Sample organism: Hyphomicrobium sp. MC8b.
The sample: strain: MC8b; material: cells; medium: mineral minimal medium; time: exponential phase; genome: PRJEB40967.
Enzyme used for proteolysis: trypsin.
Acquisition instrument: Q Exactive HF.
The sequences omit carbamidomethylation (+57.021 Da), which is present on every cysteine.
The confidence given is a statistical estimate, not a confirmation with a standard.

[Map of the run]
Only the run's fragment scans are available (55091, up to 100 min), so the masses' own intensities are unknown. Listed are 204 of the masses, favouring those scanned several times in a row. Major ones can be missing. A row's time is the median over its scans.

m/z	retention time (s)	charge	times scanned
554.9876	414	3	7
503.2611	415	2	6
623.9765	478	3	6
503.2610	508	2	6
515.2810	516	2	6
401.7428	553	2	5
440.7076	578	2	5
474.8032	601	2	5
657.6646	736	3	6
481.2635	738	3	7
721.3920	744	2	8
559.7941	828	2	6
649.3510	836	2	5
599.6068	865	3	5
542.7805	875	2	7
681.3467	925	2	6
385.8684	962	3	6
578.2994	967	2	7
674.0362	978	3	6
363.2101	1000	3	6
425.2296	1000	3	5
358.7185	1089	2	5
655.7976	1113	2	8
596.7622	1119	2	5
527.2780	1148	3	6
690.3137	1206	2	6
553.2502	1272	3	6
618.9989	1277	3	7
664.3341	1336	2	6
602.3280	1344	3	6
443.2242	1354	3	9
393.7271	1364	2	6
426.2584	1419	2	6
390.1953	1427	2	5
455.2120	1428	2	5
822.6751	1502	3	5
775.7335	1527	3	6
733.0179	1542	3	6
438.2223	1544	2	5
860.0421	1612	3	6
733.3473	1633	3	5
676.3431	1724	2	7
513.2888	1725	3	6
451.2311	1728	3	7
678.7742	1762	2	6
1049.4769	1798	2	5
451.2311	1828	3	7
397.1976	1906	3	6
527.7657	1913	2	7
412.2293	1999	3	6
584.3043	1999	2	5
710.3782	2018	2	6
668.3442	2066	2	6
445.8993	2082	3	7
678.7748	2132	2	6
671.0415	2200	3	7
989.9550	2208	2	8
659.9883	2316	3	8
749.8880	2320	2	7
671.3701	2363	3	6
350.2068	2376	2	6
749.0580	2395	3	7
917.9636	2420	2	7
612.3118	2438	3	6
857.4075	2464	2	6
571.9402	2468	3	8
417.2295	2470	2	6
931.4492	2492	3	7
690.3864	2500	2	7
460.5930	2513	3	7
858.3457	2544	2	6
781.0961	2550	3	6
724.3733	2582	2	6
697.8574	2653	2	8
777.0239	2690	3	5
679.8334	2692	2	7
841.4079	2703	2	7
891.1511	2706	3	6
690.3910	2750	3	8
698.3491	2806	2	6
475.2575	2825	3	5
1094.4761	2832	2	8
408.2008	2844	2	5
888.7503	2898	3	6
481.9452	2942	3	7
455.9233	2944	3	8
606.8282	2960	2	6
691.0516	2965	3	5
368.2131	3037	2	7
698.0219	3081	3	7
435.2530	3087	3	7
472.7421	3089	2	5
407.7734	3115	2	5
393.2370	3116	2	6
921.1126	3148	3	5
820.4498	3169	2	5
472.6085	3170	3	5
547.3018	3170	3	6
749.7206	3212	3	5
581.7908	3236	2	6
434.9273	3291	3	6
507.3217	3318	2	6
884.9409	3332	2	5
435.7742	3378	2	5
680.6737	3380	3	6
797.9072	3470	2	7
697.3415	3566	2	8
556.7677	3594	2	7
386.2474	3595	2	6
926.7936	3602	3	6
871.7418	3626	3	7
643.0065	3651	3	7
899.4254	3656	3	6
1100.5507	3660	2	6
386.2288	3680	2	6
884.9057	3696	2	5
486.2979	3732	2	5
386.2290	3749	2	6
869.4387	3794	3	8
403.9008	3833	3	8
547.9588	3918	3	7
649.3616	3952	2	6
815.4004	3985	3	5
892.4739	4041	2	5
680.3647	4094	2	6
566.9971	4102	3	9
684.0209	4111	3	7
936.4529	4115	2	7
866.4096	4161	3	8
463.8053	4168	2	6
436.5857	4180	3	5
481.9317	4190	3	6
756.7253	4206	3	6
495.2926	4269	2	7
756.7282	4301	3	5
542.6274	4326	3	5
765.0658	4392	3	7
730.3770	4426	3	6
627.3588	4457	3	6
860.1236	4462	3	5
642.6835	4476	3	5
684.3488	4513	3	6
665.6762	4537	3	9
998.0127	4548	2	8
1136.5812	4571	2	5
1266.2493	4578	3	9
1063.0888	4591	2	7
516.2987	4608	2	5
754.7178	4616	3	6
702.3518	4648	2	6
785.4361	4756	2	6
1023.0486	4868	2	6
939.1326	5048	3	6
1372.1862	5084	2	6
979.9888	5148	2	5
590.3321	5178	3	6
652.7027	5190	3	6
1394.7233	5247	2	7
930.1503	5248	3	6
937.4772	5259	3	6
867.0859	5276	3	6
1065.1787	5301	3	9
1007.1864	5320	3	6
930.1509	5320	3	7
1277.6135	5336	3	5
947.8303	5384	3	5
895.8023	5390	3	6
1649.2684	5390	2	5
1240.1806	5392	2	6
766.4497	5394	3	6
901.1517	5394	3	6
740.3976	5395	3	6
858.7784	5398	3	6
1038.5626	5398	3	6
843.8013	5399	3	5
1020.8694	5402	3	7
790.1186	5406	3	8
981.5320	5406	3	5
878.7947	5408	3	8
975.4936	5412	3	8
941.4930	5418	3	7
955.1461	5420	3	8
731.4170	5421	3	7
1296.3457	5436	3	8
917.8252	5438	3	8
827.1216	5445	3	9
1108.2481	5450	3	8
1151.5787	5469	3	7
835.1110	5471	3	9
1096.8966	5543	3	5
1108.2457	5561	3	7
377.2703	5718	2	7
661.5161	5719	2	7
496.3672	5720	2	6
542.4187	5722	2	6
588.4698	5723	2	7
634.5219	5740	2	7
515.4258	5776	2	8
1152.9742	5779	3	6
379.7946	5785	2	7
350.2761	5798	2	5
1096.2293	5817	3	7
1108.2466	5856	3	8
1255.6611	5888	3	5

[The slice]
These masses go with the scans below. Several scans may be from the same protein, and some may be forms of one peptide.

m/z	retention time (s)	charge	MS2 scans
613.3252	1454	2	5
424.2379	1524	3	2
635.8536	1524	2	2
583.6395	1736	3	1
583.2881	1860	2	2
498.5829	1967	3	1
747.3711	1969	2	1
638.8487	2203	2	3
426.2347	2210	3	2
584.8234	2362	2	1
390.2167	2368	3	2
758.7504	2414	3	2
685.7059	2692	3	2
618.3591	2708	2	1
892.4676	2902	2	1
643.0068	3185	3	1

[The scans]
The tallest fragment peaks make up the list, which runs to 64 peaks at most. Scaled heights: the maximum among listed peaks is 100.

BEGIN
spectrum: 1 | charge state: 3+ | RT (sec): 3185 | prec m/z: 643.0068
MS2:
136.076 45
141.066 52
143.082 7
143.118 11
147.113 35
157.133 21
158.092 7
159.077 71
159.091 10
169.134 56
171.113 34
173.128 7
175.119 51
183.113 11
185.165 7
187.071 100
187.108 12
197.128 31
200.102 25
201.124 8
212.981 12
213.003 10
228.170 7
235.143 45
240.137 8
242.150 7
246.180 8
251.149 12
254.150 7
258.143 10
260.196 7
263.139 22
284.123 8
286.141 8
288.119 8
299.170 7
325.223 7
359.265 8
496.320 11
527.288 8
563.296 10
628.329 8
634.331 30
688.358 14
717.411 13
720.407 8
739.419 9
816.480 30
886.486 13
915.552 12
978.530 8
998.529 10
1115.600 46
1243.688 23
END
Possible identities:
1. GEVSDPVKTQFGWHLVK 0.99
Labelled peaks: [(147.113, "y1"), (159.077, "a2"), (159.091, "immonium W"), (187.071, "b2"), (228.170, "y2-H2O"), (246.180, "y2"), (258.143, "a3"), (286.141, "b3"), (325.223, "internal-PVK"), (359.265, "y3"), (496.320, "y4"), (720.407, "y12²⁺"), (739.419, "y6"), (886.486, "y7"), (1115.600, "y9"), (1243.688, "y10")]

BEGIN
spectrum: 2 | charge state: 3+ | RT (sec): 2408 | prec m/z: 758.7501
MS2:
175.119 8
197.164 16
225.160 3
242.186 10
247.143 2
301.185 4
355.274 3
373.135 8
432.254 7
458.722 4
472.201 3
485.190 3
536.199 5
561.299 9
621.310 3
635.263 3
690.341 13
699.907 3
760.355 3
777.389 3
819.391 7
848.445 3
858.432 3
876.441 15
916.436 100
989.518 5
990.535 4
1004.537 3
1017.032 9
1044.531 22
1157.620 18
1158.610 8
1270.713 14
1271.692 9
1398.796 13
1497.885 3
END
Possible identities: no confident match

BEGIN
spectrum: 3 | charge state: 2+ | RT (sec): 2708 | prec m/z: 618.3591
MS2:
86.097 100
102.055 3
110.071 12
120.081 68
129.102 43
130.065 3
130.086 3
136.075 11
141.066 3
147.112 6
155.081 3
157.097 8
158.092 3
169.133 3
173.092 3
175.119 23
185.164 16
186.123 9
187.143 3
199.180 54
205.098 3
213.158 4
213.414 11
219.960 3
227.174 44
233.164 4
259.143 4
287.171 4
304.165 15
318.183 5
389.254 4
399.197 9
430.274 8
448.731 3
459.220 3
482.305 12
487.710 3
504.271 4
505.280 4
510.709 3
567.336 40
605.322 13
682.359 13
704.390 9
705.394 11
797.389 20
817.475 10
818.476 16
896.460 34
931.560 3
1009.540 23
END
Possible identities:
1. ILIVDDHGVVR 0.99
Labelled peaks: [(86.097, "immonium L/I"), (110.071, "immonium H"), (129.102, "internal-GV-CO"), (157.097, "internal-GV"), (158.092, "y1-NH3"), (175.119, "y1"), (185.164, "internal-IV-CO"), (199.180, "a2"), (213.158, "internal-IV"), (227.174, "b2"), (399.197, "y7²⁺"), (430.274, "y4"), (448.731, "y8²⁺"), (505.280, "y9²⁺"), (567.336, "y5"), (682.359, "y6"), (797.389, "y7"), (896.460, "y8"), (1009.540, "y9")]

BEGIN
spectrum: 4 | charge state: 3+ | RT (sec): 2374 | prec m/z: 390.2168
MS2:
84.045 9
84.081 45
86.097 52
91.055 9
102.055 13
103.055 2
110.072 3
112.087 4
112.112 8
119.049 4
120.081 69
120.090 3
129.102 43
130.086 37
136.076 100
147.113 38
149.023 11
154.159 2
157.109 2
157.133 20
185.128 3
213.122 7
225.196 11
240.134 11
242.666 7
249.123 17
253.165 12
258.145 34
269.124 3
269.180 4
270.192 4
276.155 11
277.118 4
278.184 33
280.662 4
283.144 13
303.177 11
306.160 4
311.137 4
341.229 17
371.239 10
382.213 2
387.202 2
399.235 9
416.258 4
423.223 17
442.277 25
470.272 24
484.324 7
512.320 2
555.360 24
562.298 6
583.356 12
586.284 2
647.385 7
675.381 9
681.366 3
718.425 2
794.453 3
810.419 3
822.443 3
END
Possible identities:
1. ALRELYFEK 0.99
Labelled peaks: [(84.045, "immonium E-H2O"), (84.081, "immonium K-NH3"), (86.097, "immonium L/I"), (102.055, "immonium E"), (112.087, "immonium R-NH3"), (120.081, "immonium F"), (129.102, "y1-H2O"), (130.086, "y1-NH3"), (136.076, "immonium Y"), (147.113, "y1"), (157.133, "a2"), (185.128, "b2"), (249.123, "internal-FE-CO"), (258.145, "y2-H2O"), (270.192, "internal-LR"), (276.155, "y2"), (277.118, "internal-FE"), (283.144, "internal-YF-CO"), (311.137, "internal-YF"), (341.229, "b3"), (399.235, "internal-LRE"), (423.223, "y3"), (442.277, "a4"), (470.272, "b4"), (512.320, "internal-LREL"), (555.360, "a5"), (562.298, "internal-RELY"), (583.356, "b5"), (586.284, "y4"), (681.366, "y5-H2O")]

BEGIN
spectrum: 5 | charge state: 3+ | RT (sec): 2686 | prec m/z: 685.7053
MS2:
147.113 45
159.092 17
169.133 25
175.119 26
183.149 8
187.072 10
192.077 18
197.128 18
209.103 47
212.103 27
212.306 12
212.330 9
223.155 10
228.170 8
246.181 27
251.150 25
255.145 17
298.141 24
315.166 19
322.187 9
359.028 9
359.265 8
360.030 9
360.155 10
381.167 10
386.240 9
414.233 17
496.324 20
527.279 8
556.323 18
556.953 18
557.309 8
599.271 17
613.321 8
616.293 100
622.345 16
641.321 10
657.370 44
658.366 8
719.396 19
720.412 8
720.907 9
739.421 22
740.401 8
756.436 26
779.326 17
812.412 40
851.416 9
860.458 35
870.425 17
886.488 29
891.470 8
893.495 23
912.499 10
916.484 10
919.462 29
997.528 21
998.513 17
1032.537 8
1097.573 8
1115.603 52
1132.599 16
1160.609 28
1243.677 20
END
Compared with scan 1, the neutral mass is about 128.10 Da heavier. Recurring here: that scan's y2, y3, y4, y6, y7, y9, y10 and y12²⁺. Moved by the same mass: that scan's b2 to 315.166 (b3 here), b3 to 414.233 (b4 here).
Possible identities:
1. KGEVSDPVKTQFGWHLVK 0.99
Labelled peaks: [(147.113, "y1"), (159.092, "immonium W"), (169.133, "internal-PV-CO"), (187.072, "internal-GE"), (197.128, "internal-PV"), (223.155, "internal-HL-CO"), (228.170, "y2-H2O"), (246.181, "y2"), (251.150, "internal-HL"), (298.141, "b3-NH3"), (315.166, "b3"), (359.265, "y3"), (381.167, "internal-GWH"), (386.240, "a4"), (414.233, "b4"), (496.324, "y4"), (599.271, "b6-NH3"), (616.293, "b6"), (622.345, "y10²⁺"), (720.412, "y12²⁺"), (720.907, "y12²⁺+i"), (739.421, "y6"), (812.412, "b8"), (886.488, "y7"), (997.528, "y8-NH3"), (1115.603, "y9"), (1243.677, "y10")]

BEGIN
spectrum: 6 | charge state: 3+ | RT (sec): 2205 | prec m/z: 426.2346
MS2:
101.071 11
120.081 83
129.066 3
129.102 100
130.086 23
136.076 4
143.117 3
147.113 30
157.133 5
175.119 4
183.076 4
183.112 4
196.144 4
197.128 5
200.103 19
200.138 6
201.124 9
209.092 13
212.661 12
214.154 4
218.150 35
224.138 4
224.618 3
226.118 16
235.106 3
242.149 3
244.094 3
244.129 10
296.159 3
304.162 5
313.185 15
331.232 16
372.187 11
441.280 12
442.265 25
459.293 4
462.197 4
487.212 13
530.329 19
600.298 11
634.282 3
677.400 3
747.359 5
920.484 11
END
Possible identities:
1. LDKGADFAQLAK 0.99
Labelled peaks: [(101.071, "immonium Q"), (120.081, "immonium F"), (129.066, "internal-GA"), (129.102, "y1-H2O"), (130.086, "y1-NH3"), (147.113, "y1"), (200.103, "internal-AQ"), (200.138, "y2-H2O"), (201.124, "a2"), (214.154, "internal-QL-CO"), (218.150, "y2"), (242.149, "internal-QL"), (244.094, "internal-GAD"), (244.129, "internal-DK"), (313.185, "internal-AQL"), (331.232, "y3"), (372.187, "internal-DKGA"), (441.280, "y4-H2O"), (442.265, "y4-NH3"), (459.293, "y4"), (462.197, "internal-DFAQ"), (530.329, "y5"), (600.298, "b6"), (677.400, "y6"), (920.484, "y9")]

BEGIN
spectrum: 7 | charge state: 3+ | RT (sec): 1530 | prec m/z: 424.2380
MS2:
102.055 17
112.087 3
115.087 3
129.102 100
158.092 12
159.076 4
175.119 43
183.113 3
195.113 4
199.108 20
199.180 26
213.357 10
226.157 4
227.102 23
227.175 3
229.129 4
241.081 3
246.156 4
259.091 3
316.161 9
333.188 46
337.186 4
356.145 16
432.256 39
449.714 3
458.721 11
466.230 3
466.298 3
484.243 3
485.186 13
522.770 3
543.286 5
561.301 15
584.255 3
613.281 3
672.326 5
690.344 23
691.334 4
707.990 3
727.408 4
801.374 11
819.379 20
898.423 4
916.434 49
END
Possible identities:
1. LLKPEEEVSAR 0.99
Labelled peaks: [(102.055, "immonium E"), (112.087, "immonium R-NH3"), (158.092, "y1-NH3"), (159.076, "internal-SA"), (175.119, "y1"), (199.108, "internal-PE-CO"), (199.180, "a2"), (227.102, "internal-PE"), (227.175, "b2"), (229.129, "y2-NH3"), (241.081, "internal-EE-H2O"), (246.156, "y2"), (259.091, "internal-EE"), (316.161, "y3-NH3"), (333.188, "y3"), (356.145, "internal-PEE"), (432.256, "y4"), (449.714, "y8-H2O²⁺"), (458.721, "y8²⁺"), (484.243, "internal-KPEE"), (485.186, "internal-PEEE"), (522.770, "y9²⁺"), (543.286, "y5-H2O"), (561.301, "y5"), (584.255, "internal-PEEEV"), (672.326, "y6-H2O"), (690.344, "y6"), (801.374, "y7-H2O"), (819.379, "y7"), (898.423, "y8-H2O"), (916.434, "y8")]

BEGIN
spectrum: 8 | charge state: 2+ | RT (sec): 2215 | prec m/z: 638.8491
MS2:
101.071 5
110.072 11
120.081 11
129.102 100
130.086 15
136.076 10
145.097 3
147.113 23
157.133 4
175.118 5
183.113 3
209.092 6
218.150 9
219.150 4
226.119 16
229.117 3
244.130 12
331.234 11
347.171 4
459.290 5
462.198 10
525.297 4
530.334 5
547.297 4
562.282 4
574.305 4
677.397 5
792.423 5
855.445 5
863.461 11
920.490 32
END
Same neutral mass as scan 6, in a different charge state and at about the same time. Shared peaks include that scan's y1, y2, y3, y4, y5, y6 and y9.
Possible identities:
1. LDKGADFAQLAK 0.99
Labelled peaks: [(101.071, "immonium Q"), (120.081, "immonium F"), (129.102, "y1-H2O"), (130.086, "y1-NH3"), (147.113, "y1"), (218.150, "y2"), (229.117, "b2"), (331.234, "y3"), (347.171, "internal-FAQ"), (459.290, "y4"), (462.198, "internal-DFAQ"), (530.334, "y5"), (677.397, "y6"), (792.423, "y7"), (863.461, "y8"), (920.490, "y9")]

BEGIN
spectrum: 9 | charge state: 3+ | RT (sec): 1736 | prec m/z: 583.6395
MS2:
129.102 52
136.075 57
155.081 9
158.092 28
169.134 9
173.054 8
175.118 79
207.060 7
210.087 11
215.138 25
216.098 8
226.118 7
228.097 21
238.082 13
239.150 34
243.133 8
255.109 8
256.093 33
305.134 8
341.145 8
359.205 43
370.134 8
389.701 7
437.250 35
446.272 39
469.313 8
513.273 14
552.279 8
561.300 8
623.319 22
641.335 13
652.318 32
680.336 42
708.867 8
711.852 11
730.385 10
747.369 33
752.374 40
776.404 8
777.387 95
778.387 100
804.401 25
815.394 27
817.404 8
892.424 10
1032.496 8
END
Possible identities:
1. VRAGEQYIDRDLASR 0.99
Labelled peaks: [(136.075, "immonium Y"), (158.092, "y1-NH3"), (175.118, "y1"), (239.150, "b2-NH3"), (359.205, "y6²⁺"), (446.272, "y4"), (513.273, "b5"), (561.300, "y5"), (623.319, "b6-H2O"), (641.335, "b6"), (652.318, "b11²⁺"), (708.867, "b12²⁺"), (711.852, "y12²⁺"), (747.369, "y13²⁺"), (776.404, "a7"), (804.401, "b7"), (815.394, "y7-NH3"), (1032.496, "b9")]

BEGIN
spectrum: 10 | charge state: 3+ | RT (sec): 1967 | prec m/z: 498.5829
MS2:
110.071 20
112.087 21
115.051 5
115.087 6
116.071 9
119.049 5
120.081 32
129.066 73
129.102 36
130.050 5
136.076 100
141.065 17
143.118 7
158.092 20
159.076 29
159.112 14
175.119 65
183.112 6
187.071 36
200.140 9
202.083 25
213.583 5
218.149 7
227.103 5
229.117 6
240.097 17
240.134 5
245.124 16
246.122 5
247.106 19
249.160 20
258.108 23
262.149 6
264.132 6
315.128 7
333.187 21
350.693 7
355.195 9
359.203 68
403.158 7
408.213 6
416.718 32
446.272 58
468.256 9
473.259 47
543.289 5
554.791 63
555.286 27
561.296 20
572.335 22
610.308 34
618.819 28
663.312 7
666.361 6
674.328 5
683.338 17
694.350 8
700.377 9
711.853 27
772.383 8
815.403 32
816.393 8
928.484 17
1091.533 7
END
Against scan 9, the neutral mass is about 255.17 Da lighter. Recurring here: that scan's y1, y4, y5, y6²⁺ and y12²⁺. Moved by the same mass: scan 9's b5 to 258.108 (b3 here).
Possible identities:
1. AGEQYIDRDLASR 0.99
Labelled peaks: [(112.087, "immonium R-NH3"), (129.066, "b2"), (136.076, "immonium Y"), (141.065, "internal-AS-H2O"), (158.092, "y1-NH3"), (159.076, "internal-AS"), (175.119, "y1"), (187.071, "internal-GE"), (229.117, "internal-ID"), (240.097, "b3-H2O"), (245.124, "y2-NH3"), (258.108, "b3"), (262.149, "y2"), (315.128, "internal-GEQ"), (333.187, "y3"), (350.693, "y6-NH3²⁺"), (359.203, "y6²⁺"), (416.718, "y7²⁺"), (446.272, "y4"), (473.259, "y8²⁺"), (543.289, "y5-H2O"), (554.791, "y9²⁺"), (561.296, "y5"), (610.308, "y10-NH3²⁺"), (618.819, "y10²⁺"), (683.338, "y11²⁺"), (700.377, "y6-NH3"), (711.853, "y12²⁺"), (815.403, "y7-NH3"), (928.484, "y8-NH3")]

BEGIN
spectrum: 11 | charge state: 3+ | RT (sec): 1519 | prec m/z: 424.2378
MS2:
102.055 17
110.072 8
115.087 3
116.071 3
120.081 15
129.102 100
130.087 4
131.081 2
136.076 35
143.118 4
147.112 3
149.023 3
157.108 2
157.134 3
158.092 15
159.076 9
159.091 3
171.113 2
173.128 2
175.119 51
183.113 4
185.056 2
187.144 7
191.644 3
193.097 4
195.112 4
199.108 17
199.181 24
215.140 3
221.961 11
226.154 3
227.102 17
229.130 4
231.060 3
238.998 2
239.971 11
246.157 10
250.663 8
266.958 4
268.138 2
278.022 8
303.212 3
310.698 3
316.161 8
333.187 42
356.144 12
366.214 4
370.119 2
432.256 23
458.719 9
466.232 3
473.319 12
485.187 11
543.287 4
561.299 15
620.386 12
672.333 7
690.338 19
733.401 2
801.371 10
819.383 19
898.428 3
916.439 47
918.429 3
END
The same precursor as scan 7 and at about the same time. Shared peaks include scan 7's y2, y3, y4, y5, y6, y7, y8 and y8²⁺.
Possible identities:
1. LLKPEEEVSAR 0.99
Labelled peaks: [(102.055, "immonium E"), (131.081, "internal-SA-CO"), (157.108, "y1-H2O"), (158.092, "y1-NH3"), (159.076, "internal-SA"), (175.119, "y1"), (199.108, "internal-PE-CO"), (199.181, "a2"), (226.154, "internal-KP"), (227.102, "internal-PE"), (229.130, "y2-NH3"), (246.157, "y2"), (316.161, "y3-NH3"), (333.187, "y3"), (356.144, "internal-PEE"), (432.256, "y4"), (458.719, "y8²⁺"), (485.187, "internal-PEEE"), (543.287, "y5-H2O"), (561.299, "y5"), (672.333, "y6-H2O"), (690.338, "y6"), (801.371, "y7-H2O"), (819.383, "y7"), (898.428, "y8-H2O"), (916.439, "y8")]

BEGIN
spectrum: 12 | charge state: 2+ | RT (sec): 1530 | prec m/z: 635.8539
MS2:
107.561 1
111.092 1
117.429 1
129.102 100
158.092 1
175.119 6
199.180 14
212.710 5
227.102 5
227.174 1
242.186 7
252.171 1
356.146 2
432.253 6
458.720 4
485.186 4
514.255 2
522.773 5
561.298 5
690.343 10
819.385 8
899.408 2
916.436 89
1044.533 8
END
Same neutral mass as scan 7, at another charge and at about the same time. Recurring here: that scan's y1, y4, y5, y6, y7, y8, y8²⁺ and y9²⁺.
Possible identities:
1. LLKPEEEVSAR 0.99
Labelled peaks: [(158.092, "y1-NH3"), (175.119, "y1"), (199.180, "a2"), (227.102, "internal-PE"), (227.174, "b2"), (242.186, "internal-LK"), (356.146, "internal-PEE"), (432.253, "y4"), (458.720, "y8²⁺"), (485.186, "internal-PEEE"), (514.255, "y9-NH3²⁺"), (522.773, "y9²⁺"), (561.298, "y5"), (690.343, "y6"), (819.385, "y7"), (899.408, "y8-NH3"), (916.436, "y8"), (1044.533, "y9")]

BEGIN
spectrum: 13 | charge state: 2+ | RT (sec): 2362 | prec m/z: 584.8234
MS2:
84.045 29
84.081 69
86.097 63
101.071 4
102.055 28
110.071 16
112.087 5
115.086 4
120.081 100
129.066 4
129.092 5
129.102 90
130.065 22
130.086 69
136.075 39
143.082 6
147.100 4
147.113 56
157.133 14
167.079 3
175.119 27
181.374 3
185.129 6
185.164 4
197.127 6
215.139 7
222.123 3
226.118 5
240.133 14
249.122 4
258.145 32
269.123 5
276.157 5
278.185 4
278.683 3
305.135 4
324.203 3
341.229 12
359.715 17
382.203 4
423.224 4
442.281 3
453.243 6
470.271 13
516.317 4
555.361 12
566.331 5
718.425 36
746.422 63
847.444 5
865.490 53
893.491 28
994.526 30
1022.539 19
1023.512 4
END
The same neutral mass as scan 4, at another charge and at about the same time. The peaks in common include that scan's b2, b3, b4, y1, y2 and y3.
Possible identities:
1. ALRELYFEK 0.99
Labelled peaks: [(84.045, "immonium E-H2O"), (84.081, "immonium K-NH3"), (86.097, "immonium L/I"), (102.055, "immonium E"), (112.087, "immonium R-NH3"), (120.081, "immonium F"), (129.102, "y1-H2O"), (130.086, "y1-NH3"), (136.075, "immonium Y"), (147.113, "y1"), (157.133, "a2"), (185.129, "b2"), (258.145, "y2-H2O"), (276.157, "y2"), (324.203, "b3-NH3"), (341.229, "b3"), (423.224, "y3"), (453.243, "b4-NH3"), (470.271, "b4"), (566.331, "b5-NH3"), (718.425, "a6"), (746.422, "b6"), (865.490, "a7"), (893.491, "b7"), (1022.539, "b8")]

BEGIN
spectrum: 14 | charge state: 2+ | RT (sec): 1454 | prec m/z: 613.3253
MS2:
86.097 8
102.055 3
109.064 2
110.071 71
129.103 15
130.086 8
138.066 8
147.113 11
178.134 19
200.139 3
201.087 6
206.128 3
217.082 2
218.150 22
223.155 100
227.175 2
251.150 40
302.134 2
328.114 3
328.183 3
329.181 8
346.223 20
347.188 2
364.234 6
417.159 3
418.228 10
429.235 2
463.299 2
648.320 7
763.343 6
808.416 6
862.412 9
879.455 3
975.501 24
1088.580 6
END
Possible identities:
1. HILVATEDEAK 0.99
Labelled peaks: [(86.097, "immonium L/I"), (102.055, "immonium E"), (110.071, "immonium H"), (129.103, "y1-H2O"), (130.086, "y1-NH3"), (147.113, "y1"), (200.139, "y2-H2O"), (201.087, "internal-EA"), (218.150, "y2"), (223.155, "a2"), (227.175, "internal-IL"), (251.150, "b2"), (302.134, "internal-ATE"), (329.181, "y3-H2O"), (346.223, "b3-H2O"), (347.188, "y3"), (364.234, "b3"), (417.159, "internal-ATED"), (463.299, "b4"), (763.343, "y7"), (862.412, "y8"), (879.455, "b8"), (975.501, "y9"), (1088.580, "y10")]

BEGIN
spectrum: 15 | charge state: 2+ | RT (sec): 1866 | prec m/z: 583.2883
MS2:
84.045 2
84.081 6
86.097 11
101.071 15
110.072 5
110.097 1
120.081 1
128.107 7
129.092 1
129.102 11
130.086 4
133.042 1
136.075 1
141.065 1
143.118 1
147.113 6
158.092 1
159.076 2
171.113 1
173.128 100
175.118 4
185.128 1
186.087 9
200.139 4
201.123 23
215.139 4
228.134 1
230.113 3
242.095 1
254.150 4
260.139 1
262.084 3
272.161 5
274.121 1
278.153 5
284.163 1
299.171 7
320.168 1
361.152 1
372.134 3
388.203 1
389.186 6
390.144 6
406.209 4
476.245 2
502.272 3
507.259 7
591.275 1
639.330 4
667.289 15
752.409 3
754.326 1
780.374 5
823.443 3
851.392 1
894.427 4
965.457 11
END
Possible identities:
1. TVANICTQMK 0.99
Labelled peaks: [(84.045, "immonium Q-NH3"), (84.081, "immonium K-NH3"), (86.097, "immonium L/I"), (101.071, "immonium Q"), (129.102, "y1-H2O"), (130.086, "y1-NH3"), (133.042, "immonium C(cam)"), (143.118, "internal-VA-CO"), (147.113, "y1"), (158.092, "internal-AN-CO"), (171.113, "internal-VA"), (173.128, "a2"), (186.087, "internal-AN"), (200.139, "internal-NI-CO"), (201.123, "b2"), (228.134, "internal-NI"), (230.113, "internal-TQ"), (254.150, "b3-H2O"), (262.084, "internal-CT"), (272.161, "b3"), (274.121, "internal-IC"), (278.153, "y2"), (299.171, "internal-ANI"), (361.152, "internal-TQM"), (372.134, "internal-CTQ-H2O"), (388.203, "y3-H2O"), (389.186, "y3-NH3"), (390.144, "internal-CTQ"), (406.209, "y3"), (507.259, "y4"), (667.289, "y5"), (780.374, "y6"), (965.457, "y8")]

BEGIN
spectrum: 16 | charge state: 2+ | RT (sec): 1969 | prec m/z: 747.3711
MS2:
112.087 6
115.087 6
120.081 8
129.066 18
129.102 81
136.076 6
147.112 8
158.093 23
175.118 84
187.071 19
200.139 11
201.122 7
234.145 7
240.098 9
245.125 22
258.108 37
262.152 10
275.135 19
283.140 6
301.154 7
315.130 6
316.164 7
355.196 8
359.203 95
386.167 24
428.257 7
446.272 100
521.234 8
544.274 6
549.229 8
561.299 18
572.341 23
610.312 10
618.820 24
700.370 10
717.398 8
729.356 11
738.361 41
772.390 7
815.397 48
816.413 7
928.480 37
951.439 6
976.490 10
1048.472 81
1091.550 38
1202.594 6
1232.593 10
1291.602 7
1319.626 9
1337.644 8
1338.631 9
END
Same neutral mass as scan 10, at another charge and at about the same time. Recurring here: scan 10's b2, b3, y1, y2, y4, y5, y6²⁺ and y10²⁺.
Possible identities:
1. AGEQYIDRDLASR 0.99
Labelled peaks: [(112.087, "immonium R-NH3"), (129.066, "b2"), (136.076, "immonium Y"), (158.093, "y1-NH3"), (175.118, "y1"), (187.071, "internal-GE"), (240.098, "b3-H2O"), (245.125, "y2-NH3"), (258.108, "b3"), (262.152, "y2"), (315.130, "internal-GEQ"), (316.164, "y3-NH3"), (359.203, "y6²⁺"), (386.167, "b4"), (428.257, "y4-H2O"), (446.272, "y4"), (521.234, "a5"), (544.274, "y5-NH3"), (549.229, "b5"), (561.299, "y5"), (610.312, "y10-NH3²⁺"), (618.820, "y10²⁺"), (700.370, "y6-NH3"), (717.398, "y6"), (738.361, "parent-H2O²⁺"), (815.397, "y7-NH3"), (928.480, "y8-NH3"), (1048.472, "b9"), (1091.550, "y9-NH3"), (1232.593, "b11"), (1319.626, "b12")]

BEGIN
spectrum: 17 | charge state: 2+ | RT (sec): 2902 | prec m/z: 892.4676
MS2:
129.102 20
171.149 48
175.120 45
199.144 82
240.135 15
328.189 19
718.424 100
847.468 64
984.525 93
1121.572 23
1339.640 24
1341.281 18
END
Possible identities:
1. VVVFSMHHEPIYAVR 0.99
Labelled peaks: [(171.149, "a2"), (175.120, "y1"), (199.144, "b2"), (718.424, "y6"), (847.468, "y7"), (984.525, "y8"), (1121.572, "y9"), (1339.640, "y11")]

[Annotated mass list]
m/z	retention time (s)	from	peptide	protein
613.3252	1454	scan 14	HILVATEDEAK	a variant or close relative of Parvulin-like PPIase (N0B7A6)
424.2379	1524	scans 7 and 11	LLKPEEEVSAR	Parvulin-like PPIase (N0B7A6)
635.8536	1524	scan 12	LLKPEEEVSAR	Parvulin-like PPIase (N0B7A6)
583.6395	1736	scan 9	VRAGEQYIDRDLASR	DNA-binding response regulator, NarL/FixJ family, contains REC and HTH domains (A0A1I7NDJ8)
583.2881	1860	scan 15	TVANICTQMK	DNA-binding response regulator, NarL/FixJ family, contains REC and HTH domains (A0A1I7NDJ8)
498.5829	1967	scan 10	AGEQYIDRDLASR	DNA-binding response regulator, NarL/FixJ family, contains REC and HTH domains (A0A1I7NDJ8)
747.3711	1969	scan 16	AGEQYIDRDLASR	DNA-binding response regulator, NarL/FixJ family, contains REC and HTH domains (A0A1I7NDJ8)
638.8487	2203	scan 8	LDKGADFAQLAK	Parvulin-like PPIase (N0B7A6)
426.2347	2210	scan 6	LDKGADFAQLAK	Parvulin-like PPIase (N0B7A6)
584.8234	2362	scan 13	ALRELYFEK	Parvulin-like PPIase (N0B7A6)
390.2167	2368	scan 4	ALRELYFEK	Parvulin-like PPIase (N0B7A6)
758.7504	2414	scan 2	no label	-
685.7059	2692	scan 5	KGEVSDPVKTQFGWHLVK	Parvulin-like PPIase (N0B7A6)
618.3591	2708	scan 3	ILIVDDHGVVR	DNA-binding response regulator, NarL/FixJ family, contains REC and HTH domains (A0A1I7NDJ8)
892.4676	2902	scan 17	VVVFSMHHEPIYAVR	DNA-binding response regulator, NarL/FixJ family, contains REC and HTH domains (A0A1I7NDJ8)
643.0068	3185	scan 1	GEVSDPVKTQFGWHLVK	Parvulin-like PPIase (N0B7A6)

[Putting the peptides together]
- Scans 1, 4, 5, 6, 7, 8, 11, 12, 13 and 14: 6 peptides of Parvulin-like PPIase (HYPDE_39098, N0B7A6, Hyphomicrobium denitrificans) or of its close relatives.
- Scans 3, 9, 10, 15, 16 and 17: 5 peptides of DNA-binding response regulator, NarL/FixJ family, contains REC and HTH domains (SAMN04488557_1670, A0A1I7NDJ8, Hyphomicrobium facile). These scans cover residues 3-13, 76-90, 116-130 and 175-184 of its 205 residues.